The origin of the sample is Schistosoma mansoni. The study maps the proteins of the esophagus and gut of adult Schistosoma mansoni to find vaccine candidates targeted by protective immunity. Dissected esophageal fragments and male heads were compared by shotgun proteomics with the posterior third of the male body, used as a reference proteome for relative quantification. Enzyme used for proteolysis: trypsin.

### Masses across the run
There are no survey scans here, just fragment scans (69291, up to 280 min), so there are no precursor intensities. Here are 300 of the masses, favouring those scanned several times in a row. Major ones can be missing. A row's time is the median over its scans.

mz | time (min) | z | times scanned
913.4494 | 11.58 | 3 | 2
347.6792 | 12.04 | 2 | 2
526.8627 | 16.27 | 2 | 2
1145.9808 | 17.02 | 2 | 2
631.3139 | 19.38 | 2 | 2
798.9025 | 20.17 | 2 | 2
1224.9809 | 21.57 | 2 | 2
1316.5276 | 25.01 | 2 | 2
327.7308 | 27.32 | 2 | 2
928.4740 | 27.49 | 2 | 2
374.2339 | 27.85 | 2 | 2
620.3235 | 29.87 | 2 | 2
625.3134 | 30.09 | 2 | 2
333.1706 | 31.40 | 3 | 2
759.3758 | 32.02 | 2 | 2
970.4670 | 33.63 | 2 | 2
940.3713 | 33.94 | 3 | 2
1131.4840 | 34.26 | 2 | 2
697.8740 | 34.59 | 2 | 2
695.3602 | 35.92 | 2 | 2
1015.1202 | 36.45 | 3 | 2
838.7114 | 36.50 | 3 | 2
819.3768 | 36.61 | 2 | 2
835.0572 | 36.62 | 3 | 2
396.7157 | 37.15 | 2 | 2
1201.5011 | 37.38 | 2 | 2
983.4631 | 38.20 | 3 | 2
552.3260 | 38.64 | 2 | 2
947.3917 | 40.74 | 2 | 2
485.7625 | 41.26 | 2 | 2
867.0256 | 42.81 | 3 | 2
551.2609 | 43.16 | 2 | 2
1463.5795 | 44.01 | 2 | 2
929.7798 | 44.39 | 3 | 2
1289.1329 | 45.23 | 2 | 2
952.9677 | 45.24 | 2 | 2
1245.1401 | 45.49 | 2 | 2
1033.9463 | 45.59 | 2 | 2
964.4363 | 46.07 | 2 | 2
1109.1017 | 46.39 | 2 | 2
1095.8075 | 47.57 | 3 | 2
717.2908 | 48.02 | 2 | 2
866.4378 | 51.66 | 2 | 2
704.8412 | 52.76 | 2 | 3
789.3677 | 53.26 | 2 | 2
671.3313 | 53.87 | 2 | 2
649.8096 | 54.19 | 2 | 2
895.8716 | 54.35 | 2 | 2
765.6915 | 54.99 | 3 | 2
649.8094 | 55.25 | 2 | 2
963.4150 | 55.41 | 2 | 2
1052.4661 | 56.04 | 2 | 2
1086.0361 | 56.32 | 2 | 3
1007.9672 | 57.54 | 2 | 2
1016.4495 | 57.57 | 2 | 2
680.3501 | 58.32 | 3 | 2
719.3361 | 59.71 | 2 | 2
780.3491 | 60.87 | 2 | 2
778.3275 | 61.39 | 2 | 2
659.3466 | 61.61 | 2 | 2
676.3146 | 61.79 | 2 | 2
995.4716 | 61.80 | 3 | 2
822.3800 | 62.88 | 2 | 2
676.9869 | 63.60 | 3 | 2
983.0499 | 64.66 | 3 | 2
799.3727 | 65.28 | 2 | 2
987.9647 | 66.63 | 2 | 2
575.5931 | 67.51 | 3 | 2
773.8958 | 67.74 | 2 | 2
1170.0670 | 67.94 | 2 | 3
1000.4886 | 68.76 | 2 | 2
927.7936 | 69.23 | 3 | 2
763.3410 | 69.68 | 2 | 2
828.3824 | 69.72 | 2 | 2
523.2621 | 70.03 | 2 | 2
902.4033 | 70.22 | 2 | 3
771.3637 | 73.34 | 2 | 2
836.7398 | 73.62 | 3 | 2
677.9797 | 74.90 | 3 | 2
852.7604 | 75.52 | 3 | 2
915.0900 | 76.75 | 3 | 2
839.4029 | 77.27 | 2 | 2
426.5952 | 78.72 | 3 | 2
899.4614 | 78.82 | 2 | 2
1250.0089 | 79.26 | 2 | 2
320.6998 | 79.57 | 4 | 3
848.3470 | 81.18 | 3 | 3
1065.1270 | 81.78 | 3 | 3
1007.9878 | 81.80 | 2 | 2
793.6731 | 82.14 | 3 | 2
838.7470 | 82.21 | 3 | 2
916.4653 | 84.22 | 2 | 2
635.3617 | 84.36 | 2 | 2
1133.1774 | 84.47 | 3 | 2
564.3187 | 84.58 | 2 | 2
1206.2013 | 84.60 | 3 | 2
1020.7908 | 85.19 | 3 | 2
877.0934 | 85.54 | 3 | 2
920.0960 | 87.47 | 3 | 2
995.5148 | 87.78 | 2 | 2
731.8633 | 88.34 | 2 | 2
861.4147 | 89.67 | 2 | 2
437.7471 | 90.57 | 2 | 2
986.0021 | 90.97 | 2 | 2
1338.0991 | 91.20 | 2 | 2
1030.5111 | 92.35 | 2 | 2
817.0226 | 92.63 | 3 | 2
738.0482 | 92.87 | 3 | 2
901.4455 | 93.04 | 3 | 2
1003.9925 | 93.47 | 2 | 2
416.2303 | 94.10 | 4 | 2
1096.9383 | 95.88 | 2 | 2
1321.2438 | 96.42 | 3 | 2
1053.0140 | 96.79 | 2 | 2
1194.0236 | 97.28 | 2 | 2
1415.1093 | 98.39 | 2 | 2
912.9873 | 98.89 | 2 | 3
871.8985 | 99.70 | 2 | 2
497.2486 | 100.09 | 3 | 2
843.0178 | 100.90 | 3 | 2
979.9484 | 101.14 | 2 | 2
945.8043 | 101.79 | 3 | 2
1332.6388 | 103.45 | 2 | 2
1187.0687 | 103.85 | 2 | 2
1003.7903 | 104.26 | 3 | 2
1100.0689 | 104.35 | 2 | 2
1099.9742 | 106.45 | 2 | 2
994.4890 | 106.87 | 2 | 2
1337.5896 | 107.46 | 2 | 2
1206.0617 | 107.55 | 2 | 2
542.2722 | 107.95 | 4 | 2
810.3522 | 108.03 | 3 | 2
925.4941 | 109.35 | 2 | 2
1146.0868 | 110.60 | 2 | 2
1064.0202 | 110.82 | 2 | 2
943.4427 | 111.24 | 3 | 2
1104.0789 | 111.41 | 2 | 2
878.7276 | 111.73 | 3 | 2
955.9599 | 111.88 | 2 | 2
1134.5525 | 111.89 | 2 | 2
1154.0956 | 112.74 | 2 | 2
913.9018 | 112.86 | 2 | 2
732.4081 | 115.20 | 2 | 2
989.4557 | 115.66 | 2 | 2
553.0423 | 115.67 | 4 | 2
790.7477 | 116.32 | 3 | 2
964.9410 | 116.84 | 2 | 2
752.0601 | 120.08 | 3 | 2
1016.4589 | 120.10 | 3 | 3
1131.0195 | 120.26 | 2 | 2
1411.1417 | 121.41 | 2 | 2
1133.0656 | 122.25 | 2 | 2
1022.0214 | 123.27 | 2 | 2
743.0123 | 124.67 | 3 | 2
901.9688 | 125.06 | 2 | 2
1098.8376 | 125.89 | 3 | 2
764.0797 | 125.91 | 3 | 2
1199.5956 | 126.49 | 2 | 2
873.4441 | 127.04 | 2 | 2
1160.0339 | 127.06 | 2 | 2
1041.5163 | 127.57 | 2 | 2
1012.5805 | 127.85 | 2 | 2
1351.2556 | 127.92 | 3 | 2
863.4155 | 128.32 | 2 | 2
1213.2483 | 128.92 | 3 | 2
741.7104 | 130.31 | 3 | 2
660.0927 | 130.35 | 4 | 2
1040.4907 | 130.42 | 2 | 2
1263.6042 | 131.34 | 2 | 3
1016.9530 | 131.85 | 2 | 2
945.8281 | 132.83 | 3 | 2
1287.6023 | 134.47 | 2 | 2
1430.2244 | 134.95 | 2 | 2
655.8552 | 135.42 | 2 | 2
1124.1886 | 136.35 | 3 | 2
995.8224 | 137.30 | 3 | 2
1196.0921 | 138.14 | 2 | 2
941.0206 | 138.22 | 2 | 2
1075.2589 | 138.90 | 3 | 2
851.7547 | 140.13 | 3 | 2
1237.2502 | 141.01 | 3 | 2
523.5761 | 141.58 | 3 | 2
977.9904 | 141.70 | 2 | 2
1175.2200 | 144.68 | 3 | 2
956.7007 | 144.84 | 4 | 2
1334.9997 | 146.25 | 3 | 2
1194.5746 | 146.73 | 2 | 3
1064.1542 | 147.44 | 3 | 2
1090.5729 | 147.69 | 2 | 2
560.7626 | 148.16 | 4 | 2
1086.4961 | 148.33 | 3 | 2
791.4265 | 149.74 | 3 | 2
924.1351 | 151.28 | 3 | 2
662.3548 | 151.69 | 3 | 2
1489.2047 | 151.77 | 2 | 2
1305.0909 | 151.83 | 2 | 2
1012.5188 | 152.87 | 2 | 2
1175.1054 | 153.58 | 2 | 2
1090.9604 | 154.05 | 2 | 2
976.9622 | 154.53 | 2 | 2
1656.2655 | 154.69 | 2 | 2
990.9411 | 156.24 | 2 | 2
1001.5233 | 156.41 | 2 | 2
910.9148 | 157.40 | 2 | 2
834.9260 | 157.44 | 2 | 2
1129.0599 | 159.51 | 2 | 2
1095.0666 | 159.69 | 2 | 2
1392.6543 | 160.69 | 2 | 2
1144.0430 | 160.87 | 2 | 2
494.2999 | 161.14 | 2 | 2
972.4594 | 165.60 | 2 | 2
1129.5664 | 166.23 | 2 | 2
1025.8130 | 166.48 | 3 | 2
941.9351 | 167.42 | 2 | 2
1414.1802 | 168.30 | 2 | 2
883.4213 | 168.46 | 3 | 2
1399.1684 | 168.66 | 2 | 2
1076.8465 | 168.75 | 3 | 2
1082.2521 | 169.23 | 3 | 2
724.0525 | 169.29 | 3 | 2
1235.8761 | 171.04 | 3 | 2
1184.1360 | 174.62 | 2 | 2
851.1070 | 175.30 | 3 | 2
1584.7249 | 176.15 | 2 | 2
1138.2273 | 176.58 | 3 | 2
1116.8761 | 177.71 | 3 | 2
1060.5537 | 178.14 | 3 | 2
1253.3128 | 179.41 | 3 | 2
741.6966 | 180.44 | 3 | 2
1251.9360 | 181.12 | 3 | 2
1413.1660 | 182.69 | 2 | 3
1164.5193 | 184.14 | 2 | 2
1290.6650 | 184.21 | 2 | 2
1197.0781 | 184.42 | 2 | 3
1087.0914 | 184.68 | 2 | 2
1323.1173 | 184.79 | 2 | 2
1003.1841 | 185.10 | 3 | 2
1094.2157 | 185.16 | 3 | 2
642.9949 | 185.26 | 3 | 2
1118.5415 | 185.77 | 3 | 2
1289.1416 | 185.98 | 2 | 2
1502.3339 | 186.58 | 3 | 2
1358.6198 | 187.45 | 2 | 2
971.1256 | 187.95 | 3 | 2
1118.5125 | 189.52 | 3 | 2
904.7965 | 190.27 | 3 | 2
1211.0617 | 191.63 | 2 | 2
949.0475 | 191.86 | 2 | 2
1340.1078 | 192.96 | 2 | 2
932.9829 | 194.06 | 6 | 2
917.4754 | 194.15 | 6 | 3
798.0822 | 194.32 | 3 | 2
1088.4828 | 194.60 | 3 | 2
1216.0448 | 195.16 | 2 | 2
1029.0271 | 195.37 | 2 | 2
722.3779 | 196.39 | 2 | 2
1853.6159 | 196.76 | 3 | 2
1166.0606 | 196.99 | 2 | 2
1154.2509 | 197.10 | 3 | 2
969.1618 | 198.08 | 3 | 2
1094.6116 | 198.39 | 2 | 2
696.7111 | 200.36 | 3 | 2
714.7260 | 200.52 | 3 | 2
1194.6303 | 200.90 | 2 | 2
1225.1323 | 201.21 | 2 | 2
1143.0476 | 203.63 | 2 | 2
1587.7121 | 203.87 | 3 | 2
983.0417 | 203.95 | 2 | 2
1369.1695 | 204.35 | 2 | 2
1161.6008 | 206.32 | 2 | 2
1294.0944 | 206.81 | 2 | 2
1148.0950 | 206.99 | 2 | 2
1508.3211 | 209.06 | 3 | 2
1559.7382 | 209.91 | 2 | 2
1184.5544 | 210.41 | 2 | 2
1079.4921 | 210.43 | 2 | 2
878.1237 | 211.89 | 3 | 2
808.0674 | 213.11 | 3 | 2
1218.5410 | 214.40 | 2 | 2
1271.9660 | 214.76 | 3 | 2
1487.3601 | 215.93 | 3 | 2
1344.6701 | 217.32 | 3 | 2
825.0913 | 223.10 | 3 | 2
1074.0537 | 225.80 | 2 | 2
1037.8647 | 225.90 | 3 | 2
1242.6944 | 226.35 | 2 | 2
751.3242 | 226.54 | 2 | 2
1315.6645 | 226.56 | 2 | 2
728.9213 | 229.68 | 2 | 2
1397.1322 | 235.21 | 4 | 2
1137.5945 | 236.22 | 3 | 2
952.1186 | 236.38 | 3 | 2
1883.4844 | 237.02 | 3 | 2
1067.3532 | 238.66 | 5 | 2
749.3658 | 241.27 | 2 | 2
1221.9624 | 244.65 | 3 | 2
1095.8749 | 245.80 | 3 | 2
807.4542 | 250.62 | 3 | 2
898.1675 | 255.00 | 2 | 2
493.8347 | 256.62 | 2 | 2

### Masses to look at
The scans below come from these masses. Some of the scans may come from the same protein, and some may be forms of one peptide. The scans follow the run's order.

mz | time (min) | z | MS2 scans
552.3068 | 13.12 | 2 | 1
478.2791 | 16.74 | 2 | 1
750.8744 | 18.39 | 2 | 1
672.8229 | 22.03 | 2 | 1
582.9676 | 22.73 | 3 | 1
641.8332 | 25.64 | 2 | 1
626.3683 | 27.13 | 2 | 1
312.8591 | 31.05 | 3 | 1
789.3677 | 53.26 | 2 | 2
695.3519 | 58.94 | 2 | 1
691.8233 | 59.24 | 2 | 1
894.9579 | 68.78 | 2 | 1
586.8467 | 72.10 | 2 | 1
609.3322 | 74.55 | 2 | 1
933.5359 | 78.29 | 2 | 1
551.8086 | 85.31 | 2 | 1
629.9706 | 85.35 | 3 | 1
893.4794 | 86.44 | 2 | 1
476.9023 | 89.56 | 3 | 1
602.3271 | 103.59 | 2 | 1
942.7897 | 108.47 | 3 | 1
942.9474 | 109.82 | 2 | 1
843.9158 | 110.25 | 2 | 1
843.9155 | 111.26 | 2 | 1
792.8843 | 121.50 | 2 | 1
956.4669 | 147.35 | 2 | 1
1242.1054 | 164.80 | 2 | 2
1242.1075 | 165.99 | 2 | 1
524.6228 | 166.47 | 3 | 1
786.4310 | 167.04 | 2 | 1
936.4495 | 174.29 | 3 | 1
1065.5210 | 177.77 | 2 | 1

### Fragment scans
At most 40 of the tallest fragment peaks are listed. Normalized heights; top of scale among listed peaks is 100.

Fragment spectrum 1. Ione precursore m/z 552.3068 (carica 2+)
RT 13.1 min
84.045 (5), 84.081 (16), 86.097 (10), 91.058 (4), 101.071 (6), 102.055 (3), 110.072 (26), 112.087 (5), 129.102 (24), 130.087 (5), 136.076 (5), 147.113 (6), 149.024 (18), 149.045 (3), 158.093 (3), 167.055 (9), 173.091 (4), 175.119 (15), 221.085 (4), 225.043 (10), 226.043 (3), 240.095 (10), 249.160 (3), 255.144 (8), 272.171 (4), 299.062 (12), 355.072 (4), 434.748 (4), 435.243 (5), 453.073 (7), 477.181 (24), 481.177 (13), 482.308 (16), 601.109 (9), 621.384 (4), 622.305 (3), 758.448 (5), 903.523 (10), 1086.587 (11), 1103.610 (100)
Peak assignments: 175.12 is y1; 272.17 is y2; 482.31 is y4; 903.52 is y7; 622.31 is b5; 158.09 is y1-NH3; 255.14 is y2-NH3; 621.38 is y5-NH3; 758.45 is y6-NH3; 173.09 is a2; 1103.61 is precursor; 84.05 is imm. E-H2O; 86.10 is imm. L/I; 101.07 is imm. Q; 102.06 is imm. E; 110.07 is imm. H; 112.09 is imm. R-NH3
ID: AEQHRPLPR (almost certain)
Protein: Putative rna binding motif protein 4,lark (G4V7B4)

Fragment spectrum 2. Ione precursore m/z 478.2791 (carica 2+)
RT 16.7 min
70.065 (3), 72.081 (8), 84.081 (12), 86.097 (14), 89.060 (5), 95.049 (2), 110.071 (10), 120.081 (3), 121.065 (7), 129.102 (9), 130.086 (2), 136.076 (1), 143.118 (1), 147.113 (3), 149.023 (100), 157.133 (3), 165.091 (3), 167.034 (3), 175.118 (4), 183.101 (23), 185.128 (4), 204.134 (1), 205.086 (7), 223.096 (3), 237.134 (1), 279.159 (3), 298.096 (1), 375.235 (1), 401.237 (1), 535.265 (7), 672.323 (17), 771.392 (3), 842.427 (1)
Peak assignments: 147.11 is y1; 204.13 is y2; 129.10 is y1-H2O; 130.09 is y1-NH3; 84.08 is imm. K-NH3; 120.08 is imm. F
ID: KKFEAFGK as its M+1 isotope (about even)
Protein: Putative rna binding motif protein 4,lark (G4V7B4), if the peptide is right

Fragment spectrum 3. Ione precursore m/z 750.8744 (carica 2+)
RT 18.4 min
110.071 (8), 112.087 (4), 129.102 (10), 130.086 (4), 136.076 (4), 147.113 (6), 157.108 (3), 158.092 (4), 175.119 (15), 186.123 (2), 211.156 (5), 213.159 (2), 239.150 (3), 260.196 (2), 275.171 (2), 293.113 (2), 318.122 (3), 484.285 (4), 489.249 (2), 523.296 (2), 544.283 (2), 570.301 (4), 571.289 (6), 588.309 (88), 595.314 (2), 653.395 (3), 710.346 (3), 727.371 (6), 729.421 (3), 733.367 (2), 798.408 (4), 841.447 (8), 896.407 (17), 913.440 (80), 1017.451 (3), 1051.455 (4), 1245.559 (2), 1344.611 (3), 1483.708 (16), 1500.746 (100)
Peak assignments: 175.12 is y1; 588.31 is y5; 1017.45 is y9; 1245.56 is y11; 484.29 is b4; 727.37 is b6; 798.41 is b7; 913.44 is b8; 157.11 is y1-H2O; 158.09 is y1-NH3; 570.30 is y5-H2O; 571.29 is y5-NH3; 239.15 is b2-NH3; 710.35 is b6-NH3; 896.41 is b8-NH3; 112.09 is imm. R-NH3
ID: RVVENEADPTQSR (almost certain)
Protein: Ig domain-containing protein (C4Q5U5)

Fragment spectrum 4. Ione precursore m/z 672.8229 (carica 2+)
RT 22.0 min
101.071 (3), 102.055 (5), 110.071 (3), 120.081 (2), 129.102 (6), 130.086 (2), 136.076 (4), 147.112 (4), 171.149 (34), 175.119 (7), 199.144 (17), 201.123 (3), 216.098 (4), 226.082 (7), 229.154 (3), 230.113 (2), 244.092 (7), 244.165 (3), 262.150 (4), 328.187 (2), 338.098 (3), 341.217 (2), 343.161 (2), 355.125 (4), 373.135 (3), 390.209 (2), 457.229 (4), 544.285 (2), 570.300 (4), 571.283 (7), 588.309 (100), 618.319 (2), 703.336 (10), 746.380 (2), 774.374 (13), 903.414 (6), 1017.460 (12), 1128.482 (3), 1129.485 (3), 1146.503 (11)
Compared with scan 3, this peptide measures about 156.10 Da lighter. The peaks in common include that scan's y1, y5 and y9. Moved by the same mass: that scan's b4 to 328.19 (b3 here).
Peak assignments: 175.12 is y1; 262.15 is y2; 390.21 is y3; 588.31 is y5; 703.34 is y6; 774.37 is y7; 903.41 is y8; 1017.46 is y9; 1146.50 is y10; 199.14 is b2; 328.19 is b3; 570.30 is y5-H2O; 1128.48 is y10-H2O; 1129.49 is y10-NH3; 171.15 is a2; 216.10 is internal-QS; 226.08 is internal-EN-H2O; 230.11 is internal-TQ; 244.09 is internal-EN; 343.16 is internal-VEN; 355.13 is internal-ENE-H2O; 373.14 is internal-ENE; 101.07 is imm. Q; 102.06 is imm. E
ID: VVENEADPTQSR (almost certain)
Protein: Ig domain-containing protein (C4Q5U5)

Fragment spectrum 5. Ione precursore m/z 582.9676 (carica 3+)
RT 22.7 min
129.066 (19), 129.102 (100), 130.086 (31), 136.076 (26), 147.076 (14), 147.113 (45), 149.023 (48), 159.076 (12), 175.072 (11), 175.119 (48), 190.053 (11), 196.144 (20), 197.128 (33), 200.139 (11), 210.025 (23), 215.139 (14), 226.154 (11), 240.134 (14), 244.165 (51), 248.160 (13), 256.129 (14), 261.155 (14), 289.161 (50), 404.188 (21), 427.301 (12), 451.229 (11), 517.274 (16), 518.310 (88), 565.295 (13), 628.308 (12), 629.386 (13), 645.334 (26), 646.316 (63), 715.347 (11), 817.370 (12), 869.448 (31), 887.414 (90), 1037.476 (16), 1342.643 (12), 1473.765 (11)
Peak assignments: 147.11 is y1; 261.16 is y2; 1473.77 is y12; 175.07 is b2; 129.10 is y1-H2O; 130.09 is y1-NH3; 1342.64 is y11-H2O; 256.13 is b3-H2O; 869.45 is b8-H2O; 147.08 is a2
ID: SSVLENEKENDKLNK (highly likely)
Protein: alpha-1,2-Mannosidase (A0A5K4F5Q0)

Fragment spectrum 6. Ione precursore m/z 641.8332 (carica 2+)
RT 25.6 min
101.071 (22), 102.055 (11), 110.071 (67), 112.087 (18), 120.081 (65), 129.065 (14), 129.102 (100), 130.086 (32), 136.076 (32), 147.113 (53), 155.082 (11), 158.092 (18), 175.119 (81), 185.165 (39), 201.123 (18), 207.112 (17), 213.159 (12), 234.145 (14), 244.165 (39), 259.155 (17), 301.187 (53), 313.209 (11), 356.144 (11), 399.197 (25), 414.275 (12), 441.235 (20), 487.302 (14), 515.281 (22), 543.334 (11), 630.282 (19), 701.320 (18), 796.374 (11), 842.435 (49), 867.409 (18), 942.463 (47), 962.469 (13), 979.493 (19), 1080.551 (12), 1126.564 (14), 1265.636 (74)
Peak assignments: 175.12 is y1; 487.30 is y4; 842.44 is y7; 979.49 is y8; 1126.56 is y9; 441.24 is b3; 796.37 is b6; 867.41 is b7; 158.09 is y1-NH3; 962.47 is y8-NH3; 356.14 is internal-PEE; 101.07 is imm. Q; 102.06 is imm. E; 110.07 is imm. H; 112.09 is imm. R-NH3; 120.08 is imm. F
ID: RFHPEEAQLR (almost certain)
Protein: ANK_REP_REGION domain-containing protein (A0A5K4F8D2)

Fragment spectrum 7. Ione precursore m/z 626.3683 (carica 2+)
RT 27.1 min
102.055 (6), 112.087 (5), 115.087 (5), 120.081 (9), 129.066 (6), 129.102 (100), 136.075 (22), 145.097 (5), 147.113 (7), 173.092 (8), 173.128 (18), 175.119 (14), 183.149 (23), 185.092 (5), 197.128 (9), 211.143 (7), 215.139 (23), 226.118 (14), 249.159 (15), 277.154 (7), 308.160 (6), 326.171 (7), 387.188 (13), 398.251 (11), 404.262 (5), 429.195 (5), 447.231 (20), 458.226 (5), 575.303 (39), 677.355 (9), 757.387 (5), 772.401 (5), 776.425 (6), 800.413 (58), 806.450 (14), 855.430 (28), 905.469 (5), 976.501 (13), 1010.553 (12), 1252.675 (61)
Peak assignments: 147.11 is y1; 575.30 is y5; 800.41 is y7; 1010.55 is y9; 129.10 is y1-H2O; 102.06 is imm. E
ID: LKPIPQPTTEK (highly likely)
Protein: CR032 protein (c19607_g1_i1, A0A146MI62)
Probable co-eluting peptide: AGLRPPVDGSQR (2+, m/z 626.84): 129.07 is b2; 175.12 is y1; 398.25 is b4; 447.23 is y4; 806.45 is b8; 855.43 is y8

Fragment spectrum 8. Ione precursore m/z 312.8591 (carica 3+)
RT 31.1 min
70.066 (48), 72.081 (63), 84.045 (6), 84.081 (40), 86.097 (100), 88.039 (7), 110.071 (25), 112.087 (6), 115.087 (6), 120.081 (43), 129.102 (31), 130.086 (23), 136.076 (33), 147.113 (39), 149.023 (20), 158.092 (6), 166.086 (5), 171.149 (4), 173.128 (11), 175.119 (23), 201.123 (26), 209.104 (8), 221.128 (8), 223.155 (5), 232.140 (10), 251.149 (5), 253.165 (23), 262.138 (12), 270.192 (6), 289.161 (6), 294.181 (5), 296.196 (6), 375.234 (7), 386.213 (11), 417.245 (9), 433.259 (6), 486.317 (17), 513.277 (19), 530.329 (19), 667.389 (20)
Peak assignments: 175.12 is y1; 417.25 is y3; 530.33 is y4; 667.39 is y5; 158.09 is y1-NH3; 171.15 is a2; 72.08 is imm. V; 84.05 is imm. E-H2O; 86.10 is imm. L/I; 110.07 is imm. H; 112.09 is imm. R-NH3
ID: VVAHLLER (more likely than not)
Protein: ANK_REP_REGION domain-containing protein (A0A5K4F8D2), if the peptide is right

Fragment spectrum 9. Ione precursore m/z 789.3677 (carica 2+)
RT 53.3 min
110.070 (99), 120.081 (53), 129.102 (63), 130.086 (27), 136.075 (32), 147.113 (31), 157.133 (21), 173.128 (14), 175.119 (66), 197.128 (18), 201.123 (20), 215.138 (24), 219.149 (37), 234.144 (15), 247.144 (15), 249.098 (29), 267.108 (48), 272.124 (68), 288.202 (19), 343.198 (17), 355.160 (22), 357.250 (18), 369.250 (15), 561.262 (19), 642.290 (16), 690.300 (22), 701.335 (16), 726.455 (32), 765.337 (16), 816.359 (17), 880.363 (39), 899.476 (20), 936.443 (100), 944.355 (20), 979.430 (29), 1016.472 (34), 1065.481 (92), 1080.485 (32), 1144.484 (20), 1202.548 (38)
Peak assignments: 175.12 is y1; 561.26 is y4; 690.30 is y5; 936.44 is y7; 1065.48 is y8; 1202.55 is y9; 247.14 is b2; 642.29 is b5; 219.15 is a2; 249.10 is internal-EH-H2O; 267.11 is internal-EH; 110.07 is imm. H; 120.08 is imm. F
ID: FVEHEFVEEQER (almost certain)
Protein: Putative centrosomal protein of 135 kDa (Cep135 protein) (Centrosomal protein 4) (A0A3Q0KPZ2)

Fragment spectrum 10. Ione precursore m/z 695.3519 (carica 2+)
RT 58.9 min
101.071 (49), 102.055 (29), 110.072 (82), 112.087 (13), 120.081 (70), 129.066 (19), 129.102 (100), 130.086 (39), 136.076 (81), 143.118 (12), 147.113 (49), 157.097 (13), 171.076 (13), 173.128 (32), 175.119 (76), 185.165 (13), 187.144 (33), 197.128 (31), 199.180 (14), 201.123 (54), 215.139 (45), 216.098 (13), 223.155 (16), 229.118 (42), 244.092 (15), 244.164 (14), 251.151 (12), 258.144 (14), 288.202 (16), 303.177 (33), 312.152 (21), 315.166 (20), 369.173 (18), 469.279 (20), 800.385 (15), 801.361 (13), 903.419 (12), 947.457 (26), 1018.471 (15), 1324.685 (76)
Peak assignments: 147.11 is y1; 800.39 is y7; 947.46 is y8; 229.12 is b2; 129.10 is y1-H2O; 130.09 is y1-NH3; 312.15 is b3-H2O; 201.12 is a2; 102.06 is imm. E; 110.07 is imm. H; 120.08 is imm. F
ID: VETLFSDSNHLK (highly likely)
Protein: alpha-1,2-Mannosidase (A0A5K4F5Q0)

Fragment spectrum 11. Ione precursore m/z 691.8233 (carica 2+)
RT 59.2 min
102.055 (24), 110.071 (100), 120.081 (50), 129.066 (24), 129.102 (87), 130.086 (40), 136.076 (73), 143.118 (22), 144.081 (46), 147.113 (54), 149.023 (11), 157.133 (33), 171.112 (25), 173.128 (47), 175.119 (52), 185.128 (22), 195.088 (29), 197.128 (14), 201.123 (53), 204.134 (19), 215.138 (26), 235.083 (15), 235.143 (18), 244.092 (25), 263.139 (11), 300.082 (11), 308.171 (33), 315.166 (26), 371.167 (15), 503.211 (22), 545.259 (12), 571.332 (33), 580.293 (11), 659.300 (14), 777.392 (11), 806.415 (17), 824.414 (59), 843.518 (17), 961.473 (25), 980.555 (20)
Peak assignments: 147.11 is y1; 580.29 is y6; 824.41 is y8; 129.07 is b2; 244.09 is b3; 129.10 is y1-H2O; 130.09 is y1-NH3; 120.08 is imm. F
ID: GADSDIPFGSTTSK (highly likely)
Protein: ANK_REP_REGION domain-containing protein (A0A5K4F8D2)

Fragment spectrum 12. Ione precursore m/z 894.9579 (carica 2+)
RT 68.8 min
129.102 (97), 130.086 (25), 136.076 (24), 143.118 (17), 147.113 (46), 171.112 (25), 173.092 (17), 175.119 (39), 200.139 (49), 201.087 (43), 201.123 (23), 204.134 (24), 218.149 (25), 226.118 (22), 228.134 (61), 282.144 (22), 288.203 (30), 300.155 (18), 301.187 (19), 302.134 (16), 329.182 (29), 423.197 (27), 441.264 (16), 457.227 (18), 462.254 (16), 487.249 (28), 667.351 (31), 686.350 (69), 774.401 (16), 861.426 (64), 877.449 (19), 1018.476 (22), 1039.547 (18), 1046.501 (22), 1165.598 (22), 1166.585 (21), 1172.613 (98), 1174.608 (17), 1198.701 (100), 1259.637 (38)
Peak assignments: 147.11 is y1; 861.43 is y8; 1172.61 is y11; 1259.64 is y12; 201.09 is b2; 300.16 is b3; 129.10 is y1-H2O; 130.09 is y1-NH3; 282.14 is b3-H2O; 173.09 is a2; 329.18 is internal-VQT; 457.23 is internal-VEEV
ID: EAVQTSPTIGSNVEEVK as its M+1 isotope (highly likely)
Protein: ADP-ribosylation factor-like protein 5B (G4LXZ4)

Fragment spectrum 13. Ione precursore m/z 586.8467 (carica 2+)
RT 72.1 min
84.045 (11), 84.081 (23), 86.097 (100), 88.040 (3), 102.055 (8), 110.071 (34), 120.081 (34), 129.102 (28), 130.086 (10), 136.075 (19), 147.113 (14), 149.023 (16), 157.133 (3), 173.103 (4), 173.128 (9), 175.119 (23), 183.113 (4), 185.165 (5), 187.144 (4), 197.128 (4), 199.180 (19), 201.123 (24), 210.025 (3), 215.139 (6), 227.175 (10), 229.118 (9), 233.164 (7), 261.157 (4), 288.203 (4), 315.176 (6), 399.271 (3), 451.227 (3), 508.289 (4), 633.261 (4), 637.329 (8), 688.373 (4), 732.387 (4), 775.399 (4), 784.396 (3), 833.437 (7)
Peak assignments: 147.11 is y1; 732.39 is y7; 833.44 is y8; 227.18 is b2; 129.10 is y1-H2O; 130.09 is y1-NH3; 199.18 is a2; 84.05 is imm. E-H2O; 84.08 is imm. K-NH3; 86.10 is imm. L/I; 102.06 is imm. E
ID: LLITSENAALK (highly likely)
Protein: Putative centrosomal protein of 135 kDa (Cep135 protein) (Centrosomal protein 4) (A0A3Q0KPZ2)

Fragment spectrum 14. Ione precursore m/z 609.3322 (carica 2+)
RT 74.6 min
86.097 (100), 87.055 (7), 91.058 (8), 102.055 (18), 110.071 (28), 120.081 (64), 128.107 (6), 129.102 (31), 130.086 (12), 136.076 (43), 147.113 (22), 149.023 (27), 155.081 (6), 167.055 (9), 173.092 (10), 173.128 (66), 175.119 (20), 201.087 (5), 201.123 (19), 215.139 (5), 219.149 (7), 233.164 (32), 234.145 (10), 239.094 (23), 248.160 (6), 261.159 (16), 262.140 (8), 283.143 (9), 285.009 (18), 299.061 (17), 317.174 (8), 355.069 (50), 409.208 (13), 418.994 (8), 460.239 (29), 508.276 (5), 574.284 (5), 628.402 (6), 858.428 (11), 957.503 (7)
Peak assignments: 147.11 is y1; 234.15 is y2; 460.24 is y4; 574.28 is y5; 858.43 is y8; 957.50 is y9; 261.16 is b2; 129.10 is y1-H2O; 130.09 is y1-NH3; 233.16 is a2; 86.10 is imm. L/I; 87.06 is imm. N; 102.06 is imm. E; 120.08 is imm. F
ID: IFVGNLNPESK (almost certain)
Protein: Putative rna binding motif protein 4,lark (G4V7B4)

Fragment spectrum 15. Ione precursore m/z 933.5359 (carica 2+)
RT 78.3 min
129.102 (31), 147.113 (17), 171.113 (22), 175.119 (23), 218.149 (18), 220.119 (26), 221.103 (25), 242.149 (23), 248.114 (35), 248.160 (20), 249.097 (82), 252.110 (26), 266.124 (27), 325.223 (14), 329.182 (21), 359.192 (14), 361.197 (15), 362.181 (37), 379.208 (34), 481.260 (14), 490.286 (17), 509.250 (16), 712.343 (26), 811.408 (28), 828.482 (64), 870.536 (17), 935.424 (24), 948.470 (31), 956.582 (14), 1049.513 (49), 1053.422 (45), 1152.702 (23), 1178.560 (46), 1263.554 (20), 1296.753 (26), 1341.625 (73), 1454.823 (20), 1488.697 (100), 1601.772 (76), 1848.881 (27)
Peak assignments: 147.11 is y1; 218.15 is y2; 828.48 is y8; 956.58 is y9; 1152.70 is y11; 1296.75 is y13; 1454.82 is y15; 171.11 is b2; 129.10 is y1-H2O; 329.18 is y3-H2O
ID: AVLQSAGSPVKPATVLEAK (highly likely)
Protein: ANK_REP_REGION domain-containing protein (A0A5K4F8D2)

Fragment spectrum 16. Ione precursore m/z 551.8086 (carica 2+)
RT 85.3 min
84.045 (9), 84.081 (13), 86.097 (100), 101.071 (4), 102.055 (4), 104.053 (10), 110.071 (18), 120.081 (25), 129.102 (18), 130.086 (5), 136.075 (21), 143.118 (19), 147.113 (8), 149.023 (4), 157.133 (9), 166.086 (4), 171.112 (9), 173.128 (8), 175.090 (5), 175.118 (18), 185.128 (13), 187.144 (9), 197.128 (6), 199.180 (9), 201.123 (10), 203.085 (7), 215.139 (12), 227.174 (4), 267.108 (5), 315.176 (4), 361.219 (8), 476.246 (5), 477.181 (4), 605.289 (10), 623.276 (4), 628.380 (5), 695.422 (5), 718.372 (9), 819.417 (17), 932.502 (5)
Peak assignments: 175.12 is y1; 361.22 is y3; 476.25 is y4; 605.29 is y5; 718.37 is y6; 819.42 is y7; 932.50 is y8; 171.11 is b2; 143.12 is a2; 187.14 is internal-IT-CO; 197.13 is internal-IT-H2O; 199.18 is internal-II-CO; 215.14 is internal-IT; 227.17 is internal-II; 84.05 is imm. E-H2O; 86.10 is imm. L/I; 102.06 is imm. E
ID: GIITIEDVSR (almost certain)
Protein: EF-hand domain-containing protein (A0A5K4F245)

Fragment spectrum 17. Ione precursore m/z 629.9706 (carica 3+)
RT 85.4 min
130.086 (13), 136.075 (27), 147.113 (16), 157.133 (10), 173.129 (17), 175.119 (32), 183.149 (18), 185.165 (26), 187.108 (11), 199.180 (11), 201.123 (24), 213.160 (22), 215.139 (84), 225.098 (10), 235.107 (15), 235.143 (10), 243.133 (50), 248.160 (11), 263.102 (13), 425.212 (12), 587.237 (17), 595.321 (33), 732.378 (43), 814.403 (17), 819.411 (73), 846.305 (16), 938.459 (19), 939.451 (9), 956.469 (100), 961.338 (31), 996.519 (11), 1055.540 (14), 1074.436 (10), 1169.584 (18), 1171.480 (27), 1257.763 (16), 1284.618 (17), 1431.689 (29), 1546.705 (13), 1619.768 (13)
Peak assignments: 175.12 is y1; 425.21 is y3; 595.32 is y5; 732.38 is y6; 819.41 is y7; 956.47 is y8; 1055.54 is y9; 1169.58 is y10; 1284.62 is y11; 1431.69 is y12; 1546.71 is y13; 243.13 is b2; 938.46 is y8-H2O; 939.45 is y8-NH3; 215.14 is a2; 173.13 is internal-IS-CO; 201.12 is internal-IS; 225.10 is internal-HS; 235.11 is internal-DF-CO; 263.10 is internal-DF; 136.08 is imm. Y
ID: LEVDFDNVHSHGISYR (almost certain)
Protein: Ig domain-containing protein (C4Q5U5)

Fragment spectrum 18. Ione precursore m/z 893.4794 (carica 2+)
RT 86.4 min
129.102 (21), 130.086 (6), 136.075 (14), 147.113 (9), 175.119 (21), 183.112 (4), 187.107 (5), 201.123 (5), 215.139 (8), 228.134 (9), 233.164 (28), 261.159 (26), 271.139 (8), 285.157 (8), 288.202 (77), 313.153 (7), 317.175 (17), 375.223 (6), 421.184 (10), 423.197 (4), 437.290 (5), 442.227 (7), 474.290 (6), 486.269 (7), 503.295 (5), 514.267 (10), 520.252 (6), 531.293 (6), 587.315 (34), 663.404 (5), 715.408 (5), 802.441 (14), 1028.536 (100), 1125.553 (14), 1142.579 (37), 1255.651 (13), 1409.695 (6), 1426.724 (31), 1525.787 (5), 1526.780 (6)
Against scan 14, this peptide measures about 568.29 Da heavier. Shared peaks include that scan's b2. Shifted by that mass: scan 14's y1 to 715.41 (y6 here), y2 to 802.44 (y7 here), y4 to 1028.54 (y9 here), y5 to 1142.58 (y10 here), y8 to 1426.72 (y13 here).
Peak assignments: 175.12 is y1; 288.20 is y2; 587.32 is y5; 715.41 is y6; 802.44 is y7; 1028.54 is y9; 1142.58 is y10; 1255.65 is y11; 1426.72 is y13; 1525.79 is y14; 261.16 is b2; 531.29 is b5; 1125.55 is y10-NH3; 1409.70 is y13-NH3; 514.27 is b5-NH3; 233.16 is a2; 503.30 is a5; 228.13 is internal-NL; 271.14 is internal-VGN; 285.16 is internal-GNL; 442.23 is internal-PESK; 1526.78 is y14 iso1
ID: IFVGNLNPESKPSDLR (almost certain)
Protein: Putative rna binding motif protein 4,lark (G4V7B4)

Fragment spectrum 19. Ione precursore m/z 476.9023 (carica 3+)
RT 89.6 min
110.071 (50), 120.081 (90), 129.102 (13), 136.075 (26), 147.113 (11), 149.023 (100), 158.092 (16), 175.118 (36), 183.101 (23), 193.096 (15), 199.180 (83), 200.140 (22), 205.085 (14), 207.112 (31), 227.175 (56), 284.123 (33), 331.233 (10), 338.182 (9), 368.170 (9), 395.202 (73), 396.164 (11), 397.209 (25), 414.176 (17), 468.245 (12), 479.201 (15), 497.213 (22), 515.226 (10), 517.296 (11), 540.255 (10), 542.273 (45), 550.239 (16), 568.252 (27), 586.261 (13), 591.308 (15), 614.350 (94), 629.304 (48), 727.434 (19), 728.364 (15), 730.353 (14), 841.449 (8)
Peak assignments: 175.12 is y1; 338.18 is y2; 395.20 is y3; 542.27 is y4; 629.30 is y5; 730.35 is y6; 414.18 is b3; 515.23 is b4; 586.26 is b5; 158.09 is y1-NH3; 396.16 is b3-H2O; 497.21 is b4-H2O; 568.25 is b5-H2O; 110.07 is imm. H; 120.08 is imm. F; 136.08 is imm. Y
ID: EFHTALTSFGYR (almost certain)
Protein: Putative programmed cell death protein (A0A3Q0KMJ7)

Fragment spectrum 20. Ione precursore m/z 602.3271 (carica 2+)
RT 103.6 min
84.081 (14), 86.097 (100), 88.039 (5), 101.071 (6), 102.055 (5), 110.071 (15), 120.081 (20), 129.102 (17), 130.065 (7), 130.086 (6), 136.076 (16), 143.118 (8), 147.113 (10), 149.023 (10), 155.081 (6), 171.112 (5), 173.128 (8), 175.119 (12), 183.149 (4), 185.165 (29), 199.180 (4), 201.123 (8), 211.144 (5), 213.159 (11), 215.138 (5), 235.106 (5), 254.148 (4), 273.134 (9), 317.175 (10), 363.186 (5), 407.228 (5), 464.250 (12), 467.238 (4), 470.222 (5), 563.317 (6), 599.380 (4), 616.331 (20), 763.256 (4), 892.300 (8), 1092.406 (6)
Peak assignments: 147.11 is y1; 407.23 is y3; 464.25 is y4; 563.32 is y5; 129.10 is y1-H2O; 130.09 is y1-NH3; 273.13 is a2; 254.15 is internal-VGP; 84.08 is imm. K-NH3; 86.10 is imm. L/I; 101.07 is imm. Q; 136.08 is imm. Y
ID: NWQVIVGPYK (highly likely)
Protein: EF-hand domain-containing protein (A0A5K4F245)

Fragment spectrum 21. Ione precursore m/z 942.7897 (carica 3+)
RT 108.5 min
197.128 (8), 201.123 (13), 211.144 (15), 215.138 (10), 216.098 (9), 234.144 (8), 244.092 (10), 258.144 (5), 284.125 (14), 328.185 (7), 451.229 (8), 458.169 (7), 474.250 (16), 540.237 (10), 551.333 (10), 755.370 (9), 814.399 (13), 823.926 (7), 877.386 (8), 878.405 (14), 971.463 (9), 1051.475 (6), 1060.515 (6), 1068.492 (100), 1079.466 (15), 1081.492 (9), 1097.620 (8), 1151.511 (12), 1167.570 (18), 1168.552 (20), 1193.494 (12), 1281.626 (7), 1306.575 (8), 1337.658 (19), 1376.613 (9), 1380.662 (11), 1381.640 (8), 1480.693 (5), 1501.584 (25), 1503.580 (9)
Peak assignments: 755.37 is y6; 1068.49 is y9; 1167.57 is y10; 1337.66 is y12; 1079.47 is b9; 540.24 is b9²⁺; 971.46 is b18²⁺; 1051.48 is y9-NH3
ID: TSEKDEEM(ox)LPIAQGIVPSEQSTYTR as its M+1 isotope (highly likely)
Protein: ANK_REP_REGION domain-containing protein (A0A5K4F8D2)

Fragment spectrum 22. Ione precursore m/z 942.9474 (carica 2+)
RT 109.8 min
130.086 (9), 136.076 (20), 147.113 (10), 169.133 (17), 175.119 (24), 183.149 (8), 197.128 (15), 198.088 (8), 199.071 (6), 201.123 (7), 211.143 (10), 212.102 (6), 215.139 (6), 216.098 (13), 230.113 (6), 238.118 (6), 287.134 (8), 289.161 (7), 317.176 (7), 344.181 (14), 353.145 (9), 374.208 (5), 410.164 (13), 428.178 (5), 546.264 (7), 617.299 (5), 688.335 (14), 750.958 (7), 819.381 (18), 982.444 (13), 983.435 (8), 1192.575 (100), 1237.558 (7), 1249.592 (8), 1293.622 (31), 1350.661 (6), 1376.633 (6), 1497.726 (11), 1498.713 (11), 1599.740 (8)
Peak assignments: 175.12 is y1; 289.16 is y2; 546.26 is y4; 617.30 is y5; 688.34 is y6; 819.38 is y7; 982.44 is y8; 1192.58 is y10; 1293.62 is y11; 1497.73 is y13; 216.10 is b2; 287.13 is b3; 198.09 is b2-H2O; 199.07 is b2-NH3; 428.18 is b5-NH3; 183.15 is internal-PL-CO; 211.14 is internal-PL; 212.10 is internal-ATG-H2O; 230.11 is internal-ATG; 374.21 is internal-PLY; 136.08 is imm. Y
ID: QSATGFTPLYMAAQENR (almost certain)
Protein: ANK_REP_REGION domain-containing protein (A0A5K4F8D2)

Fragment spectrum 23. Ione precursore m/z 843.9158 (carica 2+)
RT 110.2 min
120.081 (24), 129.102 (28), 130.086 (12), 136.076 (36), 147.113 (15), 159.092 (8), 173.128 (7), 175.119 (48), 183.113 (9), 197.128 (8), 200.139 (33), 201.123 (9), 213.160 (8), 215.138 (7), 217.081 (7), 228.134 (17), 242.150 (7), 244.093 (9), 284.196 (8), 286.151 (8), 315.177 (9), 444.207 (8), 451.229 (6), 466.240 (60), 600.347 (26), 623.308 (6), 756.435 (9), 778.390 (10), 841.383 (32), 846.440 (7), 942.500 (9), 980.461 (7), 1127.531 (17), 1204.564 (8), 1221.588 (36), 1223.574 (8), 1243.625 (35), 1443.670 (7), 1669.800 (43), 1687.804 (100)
Peak assignments: 175.12 is y1; 466.24 is y3; 841.38 is y6; 1243.63 is y9; 228.13 is b2; 444.21 is b4; 846.44 is b7; 1221.59 is b10; 286.15 is y2-NH3; 980.46 is y7-NH3; 1127.53 is y8-NH3; 1204.56 is b10-NH3; 200.14 is a2; 197.13 is internal-LT-H2O; 215.14 is internal-LT; 217.08 is internal-TD; 120.08 is imm. F; 136.08 is imm. Y
ID: NLTDVFRPYDYQR (highly likely)
Protein: Putative programmed cell death protein (A0A3Q0KMJ7)

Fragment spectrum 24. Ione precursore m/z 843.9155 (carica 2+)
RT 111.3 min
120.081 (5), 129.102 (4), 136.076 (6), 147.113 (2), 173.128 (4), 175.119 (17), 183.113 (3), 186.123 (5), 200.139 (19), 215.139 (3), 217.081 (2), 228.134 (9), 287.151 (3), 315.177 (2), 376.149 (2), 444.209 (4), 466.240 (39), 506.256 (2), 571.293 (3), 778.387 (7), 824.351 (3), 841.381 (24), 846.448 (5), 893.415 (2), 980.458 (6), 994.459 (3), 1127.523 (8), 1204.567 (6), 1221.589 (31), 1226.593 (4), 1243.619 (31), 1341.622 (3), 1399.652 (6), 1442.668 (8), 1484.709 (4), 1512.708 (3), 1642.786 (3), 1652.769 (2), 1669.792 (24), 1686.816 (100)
Same precursor as scan 23. The peaks in common include that scan's b2, b4, b7, b10, y1, y3, y6 and y9.
Peak assignments: 175.12 is y1; 466.24 is y3; 841.38 is y6; 1243.62 is y9; 228.13 is b2; 444.21 is b4; 846.45 is b7; 1221.59 is b10; 1512.71 is b12; 824.35 is y6-NH3; 980.46 is y7-NH3; 1127.52 is y8-NH3; 1226.59 is y9-NH3; 1341.62 is y10-NH3; 1442.67 is y11-NH3; 778.39 is y12-NH3²⁺; 1204.57 is b10-NH3; 200.14 is a2; 1484.71 is a12; 1686.82 is precursor; 215.14 is internal-LT; 217.08 is internal-TD; 376.15 is internal-PYD; 120.08 is imm. F; 136.08 is imm. Y
ID: NLTDVFRPYDYQR (highly likely)
Protein: Putative programmed cell death protein (A0A3Q0KMJ7)

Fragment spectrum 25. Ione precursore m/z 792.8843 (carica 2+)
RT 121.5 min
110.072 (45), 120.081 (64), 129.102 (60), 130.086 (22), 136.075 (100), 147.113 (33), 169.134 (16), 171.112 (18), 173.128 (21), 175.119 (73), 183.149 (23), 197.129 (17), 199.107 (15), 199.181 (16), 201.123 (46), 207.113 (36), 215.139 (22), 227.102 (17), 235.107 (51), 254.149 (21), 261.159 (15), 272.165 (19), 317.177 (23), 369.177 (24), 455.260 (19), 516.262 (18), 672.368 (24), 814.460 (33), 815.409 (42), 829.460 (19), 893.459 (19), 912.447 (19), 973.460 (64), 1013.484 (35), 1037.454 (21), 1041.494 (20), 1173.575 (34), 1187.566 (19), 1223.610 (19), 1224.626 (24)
Peak assignments: 175.12 is y1; 1037.45 is y9; 235.11 is b2; 672.37 is y6-CH4SO; 973.46 is y9-CH4SO; 1173.58 is y11-CH4SO; 207.11 is a2; 136.08 is imm. Y
ID: YALSIGEDLSM(ox)VDR (about even)
Protein: EF-hand domain-containing protein (A0A5K4F245), if the peptide is right

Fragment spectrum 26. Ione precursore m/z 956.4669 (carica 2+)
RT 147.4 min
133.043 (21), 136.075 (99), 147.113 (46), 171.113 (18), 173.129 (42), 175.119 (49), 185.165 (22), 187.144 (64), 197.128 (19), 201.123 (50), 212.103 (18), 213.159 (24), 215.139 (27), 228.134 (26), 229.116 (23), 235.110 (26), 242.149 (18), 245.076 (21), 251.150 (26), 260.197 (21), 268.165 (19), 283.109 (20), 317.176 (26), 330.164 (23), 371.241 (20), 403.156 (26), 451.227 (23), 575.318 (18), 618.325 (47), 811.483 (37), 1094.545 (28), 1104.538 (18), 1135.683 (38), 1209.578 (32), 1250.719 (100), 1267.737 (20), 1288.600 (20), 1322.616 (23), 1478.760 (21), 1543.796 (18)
Peak assignments: none made
ID: unidentified

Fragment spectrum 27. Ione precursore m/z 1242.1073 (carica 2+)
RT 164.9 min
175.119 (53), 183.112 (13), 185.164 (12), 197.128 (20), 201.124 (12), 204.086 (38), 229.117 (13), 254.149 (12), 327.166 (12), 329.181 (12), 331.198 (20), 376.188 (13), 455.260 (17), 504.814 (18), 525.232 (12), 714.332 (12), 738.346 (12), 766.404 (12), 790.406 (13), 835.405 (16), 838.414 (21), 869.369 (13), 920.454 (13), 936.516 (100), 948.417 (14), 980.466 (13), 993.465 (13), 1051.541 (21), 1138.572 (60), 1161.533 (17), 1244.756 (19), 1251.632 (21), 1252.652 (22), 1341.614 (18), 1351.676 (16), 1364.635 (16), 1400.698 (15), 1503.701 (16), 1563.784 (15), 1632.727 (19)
Peak assignments: 766.40 is y7; 936.52 is y9; 1051.54 is y10; 1138.57 is y11; 1161.53 is b11; 327.17 is b4-H2O; 329.18 is internal-GLGT
ID: SGSIC(cam)ASELQQALSN(deam)GLGTSFNIK (about even)
Protein: Putative programmed cell death protein (A0A3Q0KMJ7), if the peptide is right

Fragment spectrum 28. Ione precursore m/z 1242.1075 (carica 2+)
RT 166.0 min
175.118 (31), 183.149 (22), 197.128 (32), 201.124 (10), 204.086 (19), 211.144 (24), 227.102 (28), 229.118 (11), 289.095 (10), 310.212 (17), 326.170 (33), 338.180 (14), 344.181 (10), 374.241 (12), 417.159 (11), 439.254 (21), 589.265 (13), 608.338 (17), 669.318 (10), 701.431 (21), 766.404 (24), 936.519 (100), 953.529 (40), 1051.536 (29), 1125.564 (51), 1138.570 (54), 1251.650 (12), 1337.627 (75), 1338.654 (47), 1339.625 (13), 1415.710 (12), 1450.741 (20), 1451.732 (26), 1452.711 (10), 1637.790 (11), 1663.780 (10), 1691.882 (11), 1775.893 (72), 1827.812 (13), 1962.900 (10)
Peak assignments: 374.24 is y3; 608.34 is y5; 766.40 is y7; 936.52 is y9; 1051.54 is y10; 1138.57 is y11; 1251.65 is y12; 1450.74 is y14; 1691.88 is y16; 1962.90 is b20; 1451.73 is y14 iso1
ID: SGSIC(cam)ASELQQALSN(deam)GLGTSFNIK (highly likely)
Protein: Putative programmed cell death protein (A0A3Q0KMJ7)

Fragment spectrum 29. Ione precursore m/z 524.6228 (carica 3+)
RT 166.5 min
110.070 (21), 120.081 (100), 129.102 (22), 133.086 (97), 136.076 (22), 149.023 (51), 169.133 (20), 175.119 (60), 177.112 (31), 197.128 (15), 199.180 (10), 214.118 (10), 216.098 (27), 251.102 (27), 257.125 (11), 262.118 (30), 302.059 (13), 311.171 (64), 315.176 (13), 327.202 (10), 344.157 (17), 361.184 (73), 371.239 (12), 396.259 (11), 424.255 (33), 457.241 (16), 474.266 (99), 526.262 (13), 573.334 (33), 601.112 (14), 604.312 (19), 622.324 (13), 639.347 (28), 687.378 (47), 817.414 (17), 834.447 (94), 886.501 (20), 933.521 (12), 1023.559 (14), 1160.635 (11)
Peak assignments: 175.12 is y1; 361.18 is y3; 474.27 is y4; 573.33 is y5; 687.38 is y6; 834.45 is y7; 933.52 is y8; 1160.64 is y10; 216.10 is b2; 526.26 is b5; 639.35 is b6; 344.16 is y3-NH3; 457.24 is y4-NH3; 817.41 is y7-NH3; 622.32 is b6-NH3; 169.13 is internal-PV-CO; 197.13 is internal-PV; 214.12 is internal-VN; 262.12 is internal-FN; 311.17 is internal-NPV; 327.20 is internal-VNL; 424.26 is internal-PVNL; 120.08 is imm. F
ID: TNPVNLVFNVIGER (almost certain)
Protein: Ig domain-containing protein (C4Q5U5)

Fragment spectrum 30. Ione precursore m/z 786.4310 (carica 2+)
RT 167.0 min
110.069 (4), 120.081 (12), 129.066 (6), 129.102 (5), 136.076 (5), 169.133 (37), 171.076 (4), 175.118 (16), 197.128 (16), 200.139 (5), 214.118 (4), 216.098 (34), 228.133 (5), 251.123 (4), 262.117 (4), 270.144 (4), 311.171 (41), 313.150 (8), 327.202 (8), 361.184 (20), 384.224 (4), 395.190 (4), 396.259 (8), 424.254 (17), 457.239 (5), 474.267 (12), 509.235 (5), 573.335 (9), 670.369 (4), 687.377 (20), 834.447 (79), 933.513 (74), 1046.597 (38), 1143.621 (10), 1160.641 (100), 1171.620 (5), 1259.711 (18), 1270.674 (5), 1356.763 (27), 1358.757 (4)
The same neutral mass as scan 29, in a different charge state. Recurring here: that scan's y1, y3, y4, y5, y6, y7, y8 and y10.
Peak assignments: 175.12 is y1; 361.18 is y3; 474.27 is y4; 573.34 is y5; 687.38 is y6; 834.45 is y7; 933.51 is y8; 1046.60 is y9; 1160.64 is y10; 1259.71 is y11; 1356.76 is y12; 216.10 is b2; 313.15 is b3; 457.24 is y4-NH3; 1143.62 is y10-NH3; 670.37 is y12-NH3²⁺; 395.19 is b4-NH3; 509.24 is b5-NH3; 169.13 is internal-PV-CO; 197.13 is internal-PV; 200.14 is internal-NL-CO; 214.12 is internal-VN; 228.13 is internal-NL; 262.12 is internal-FN; 311.17 is internal-NPV; 327.20 is internal-VNL; 384.22 is internal-NVIG; 424.25 is internal-PVNL; 120.08 is imm. F
ID: TNPVNLVFNVIGER (almost certain)
Protein: Ig domain-containing protein (C4Q5U5)

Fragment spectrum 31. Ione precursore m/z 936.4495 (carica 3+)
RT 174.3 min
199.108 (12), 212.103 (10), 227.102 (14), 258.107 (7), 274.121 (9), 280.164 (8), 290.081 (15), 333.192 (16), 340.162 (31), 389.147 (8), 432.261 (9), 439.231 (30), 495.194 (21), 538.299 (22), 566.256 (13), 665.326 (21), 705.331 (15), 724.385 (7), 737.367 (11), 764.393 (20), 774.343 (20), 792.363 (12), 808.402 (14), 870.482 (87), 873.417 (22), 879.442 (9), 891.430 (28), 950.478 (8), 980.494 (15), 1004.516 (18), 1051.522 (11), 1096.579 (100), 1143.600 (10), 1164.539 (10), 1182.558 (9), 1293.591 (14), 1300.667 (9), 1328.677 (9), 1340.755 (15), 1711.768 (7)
Peak assignments: 333.19 is y2; 432.26 is y3; 870.48 is y7; 1096.58 is y9; 1300.67 is y11; 495.19 is b5; 705.33 is b7; 792.36 is b8; 891.43 is b9; 1004.52 is b10; 1164.54 is b11; 1293.59 is b12; 1711.77 is b16; 873.42 is b9-H2O; 199.11 is internal-PE-CO; 212.10 is internal-NP; 227.10 is internal-PE; 274.12 is internal-LC(cam); 290.08 is internal-C(cam)E; 340.16 is internal-PNQ; 389.15 is internal-C(cam)EV; 439.23 is internal-PNQV; 538.30 is internal-PNQVV; 566.26 is internal-PEPNQ; 665.33 is internal-PEPNQV
ID: GHEGNPLSVLC(cam)EVDGFPEPNQVVWK (almost certain)
Protein: Ig domain-containing protein (C4Q5U5)

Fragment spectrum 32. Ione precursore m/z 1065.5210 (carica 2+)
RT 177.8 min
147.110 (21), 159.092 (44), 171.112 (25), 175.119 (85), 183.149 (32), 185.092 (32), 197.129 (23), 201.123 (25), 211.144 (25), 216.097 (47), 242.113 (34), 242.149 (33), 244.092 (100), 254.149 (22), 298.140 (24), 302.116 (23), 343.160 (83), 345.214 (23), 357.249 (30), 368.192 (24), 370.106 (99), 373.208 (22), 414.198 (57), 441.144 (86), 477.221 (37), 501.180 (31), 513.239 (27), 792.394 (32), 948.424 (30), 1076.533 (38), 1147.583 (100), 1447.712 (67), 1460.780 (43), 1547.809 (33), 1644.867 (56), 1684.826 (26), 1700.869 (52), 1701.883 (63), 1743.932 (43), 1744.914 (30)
Peak assignments: 175.12 is y1; 792.39 is y6; 1076.53 is y9; 1147.58 is y10; 1447.71 is y13; 1700.87 is y16; 302.12 is b2; 242.15 is internal-VAA; 254.15 is internal-PGV; 368.19 is internal-PGVN; 1701.88 is y16 iso1
ID: (ac)-MQQPGVNSVAANVFNQIDR (highly likely)
Protein: Putative programmed cell death protein (A0A3Q0KMJ7)

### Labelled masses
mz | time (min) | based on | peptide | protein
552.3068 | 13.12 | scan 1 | AEQHRPLPR | Putative rna binding motif protein 4,lark (G4V7B4)
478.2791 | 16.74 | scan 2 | KKFEAFGK as its M+1 isotope (only a guess) | Putative rna binding motif protein 4,lark (G4V7B4), if the peptide is right
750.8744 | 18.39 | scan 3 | RVVENEADPTQSR | Ig domain-containing protein (C4Q5U5)
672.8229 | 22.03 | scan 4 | VVENEADPTQSR | Ig domain-containing protein (C4Q5U5)
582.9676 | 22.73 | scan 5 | SSVLENEKENDKLNK | alpha-1,2-Mannosidase (A0A5K4F5Q0)
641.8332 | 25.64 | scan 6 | RFHPEEAQLR | ANK_REP_REGION domain-containing protein (A0A5K4F8D2)
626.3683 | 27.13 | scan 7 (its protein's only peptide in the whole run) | LKPIPQPTTEK | CR032 protein (A0A146MI62) (rests on one peptide)
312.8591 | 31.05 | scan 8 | VVAHLLER (uncertain) | ANK_REP_REGION domain-containing protein (A0A5K4F8D2), if the peptide is right
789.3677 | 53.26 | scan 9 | FVEHEFVEEQER | Putative centrosomal protein of 135 kDa (Cep135 protein) (Centrosomal protein 4) (A0A3Q0KPZ2)
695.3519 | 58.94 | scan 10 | VETLFSDSNHLK | alpha-1,2-Mannosidase (A0A5K4F5Q0)
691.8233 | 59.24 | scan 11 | GADSDIPFGSTTSK | ANK_REP_REGION domain-containing protein (A0A5K4F8D2)
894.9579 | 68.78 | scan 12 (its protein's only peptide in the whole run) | EAVQTSPTIGSNVEEVK as its M+1 isotope | ADP-ribosylation factor-like protein 5B (G4LXZ4) (rests on one peptide)
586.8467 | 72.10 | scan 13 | LLITSENAALK | Putative centrosomal protein of 135 kDa (Cep135 protein) (Centrosomal protein 4) (A0A3Q0KPZ2)
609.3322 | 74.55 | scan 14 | IFVGNLNPESK | Putative rna binding motif protein 4,lark (G4V7B4)
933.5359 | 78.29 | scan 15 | AVLQSAGSPVKPATVLEAK | ANK_REP_REGION domain-containing protein (A0A5K4F8D2)
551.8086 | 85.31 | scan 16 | GIITIEDVSR | EF-hand domain-containing protein (A0A5K4F245)
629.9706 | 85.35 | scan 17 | LEVDFDNVHSHGISYR | Ig domain-containing protein (C4Q5U5)
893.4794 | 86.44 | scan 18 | IFVGNLNPESKPSDLR | Putative rna binding motif protein 4,lark (G4V7B4)
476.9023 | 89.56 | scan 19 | EFHTALTSFGYR | Putative programmed cell death protein (A0A3Q0KMJ7)
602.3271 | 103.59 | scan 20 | NWQVIVGPYK | EF-hand domain-containing protein (A0A5K4F245)
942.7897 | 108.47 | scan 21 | TSEKDEEM(ox)LPIAQGIVPSEQSTYTR as its M+1 isotope | ANK_REP_REGION domain-containing protein (A0A5K4F8D2)
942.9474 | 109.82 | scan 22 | QSATGFTPLYMAAQENR | ANK_REP_REGION domain-containing protein (A0A5K4F8D2)
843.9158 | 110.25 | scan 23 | NLTDVFRPYDYQR | Putative programmed cell death protein (A0A3Q0KMJ7)
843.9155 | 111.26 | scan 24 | NLTDVFRPYDYQR | Putative programmed cell death protein (A0A3Q0KMJ7)
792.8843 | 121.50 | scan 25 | YALSIGEDLSM(ox)VDR (uncertain) | EF-hand domain-containing protein (A0A5K4F245), if the peptide is right
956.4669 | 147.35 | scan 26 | unassigned | -
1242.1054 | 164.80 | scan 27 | SGSIC(cam)ASELQQALSN(deam)GLGTSFNIK (uncertain) | Putative programmed cell death protein (A0A3Q0KMJ7), if the peptide is right
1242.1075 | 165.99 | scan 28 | SGSIC(cam)ASELQQALSN(deam)GLGTSFNIK | Putative programmed cell death protein (A0A3Q0KMJ7)
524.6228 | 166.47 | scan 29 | TNPVNLVFNVIGER | Ig domain-containing protein (C4Q5U5)
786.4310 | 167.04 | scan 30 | TNPVNLVFNVIGER | Ig domain-containing protein (C4Q5U5)
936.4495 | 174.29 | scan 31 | GHEGNPLSVLC(cam)EVDGFPEPNQVVWK | Ig domain-containing protein (C4Q5U5)
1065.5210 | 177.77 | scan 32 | (ac)-MQQPGVNSVAANVFNQIDR | Putative programmed cell death protein (A0A3Q0KMJ7)

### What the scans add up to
- Scans 1, 14 and 18: 3 peptides of Putative rna binding motif protein 4,lark (G4V7B4). These scans cover residues 4-19 and 158-166 of its 286 residues. Scan 2 may belong here too.
- Scans 3, 4, 17, 29, 30 and 31: 5 peptides of Ig domain-containing protein (C4Q5U5). These scans cover residues 27-42, 49-62 and 150-187 of its 291 residues.
- Scans 5 and 10: 2 peptides of alpha-1,2-Mannosidase (A0A5K4F5Q0). These scans cover residues 499-510 and 590-604 of its 636 residues.
- Scans 6, 11, 15, 21 and 22: 5 peptides of ANK_REP_REGION domain-containing protein (A0A5K4F8D2). These scans cover residues 112-128, 1325-1334, 1425-1443, 1938-1951 and 1954-1978 of its 2032 residues. Scan 8 may belong here too.
- Scans 9 and 13: 2 peptides of Putative centrosomal protein of 135 kDa (Cep135 protein) (Centrosomal protein 4) (A0A3Q0KPZ2). These scans cover residues 477-487 and 510-521 of its 625 residues.
- Scans 16 and 20: 2 peptides of EF-hand domain-containing protein (A0A5K4F245). These scans cover residues 50-59 and 192-201 of its 231 residues. Scan 25 may belong here too.
- Scans 19, 23, 24, 28 and 32: 4 peptides of Putative programmed cell death protein (A0A3Q0KMJ7). These scans cover residues 1-19, 22-45, 96-107 and 142-154 of its 174 residues. Scan 27 may belong here too.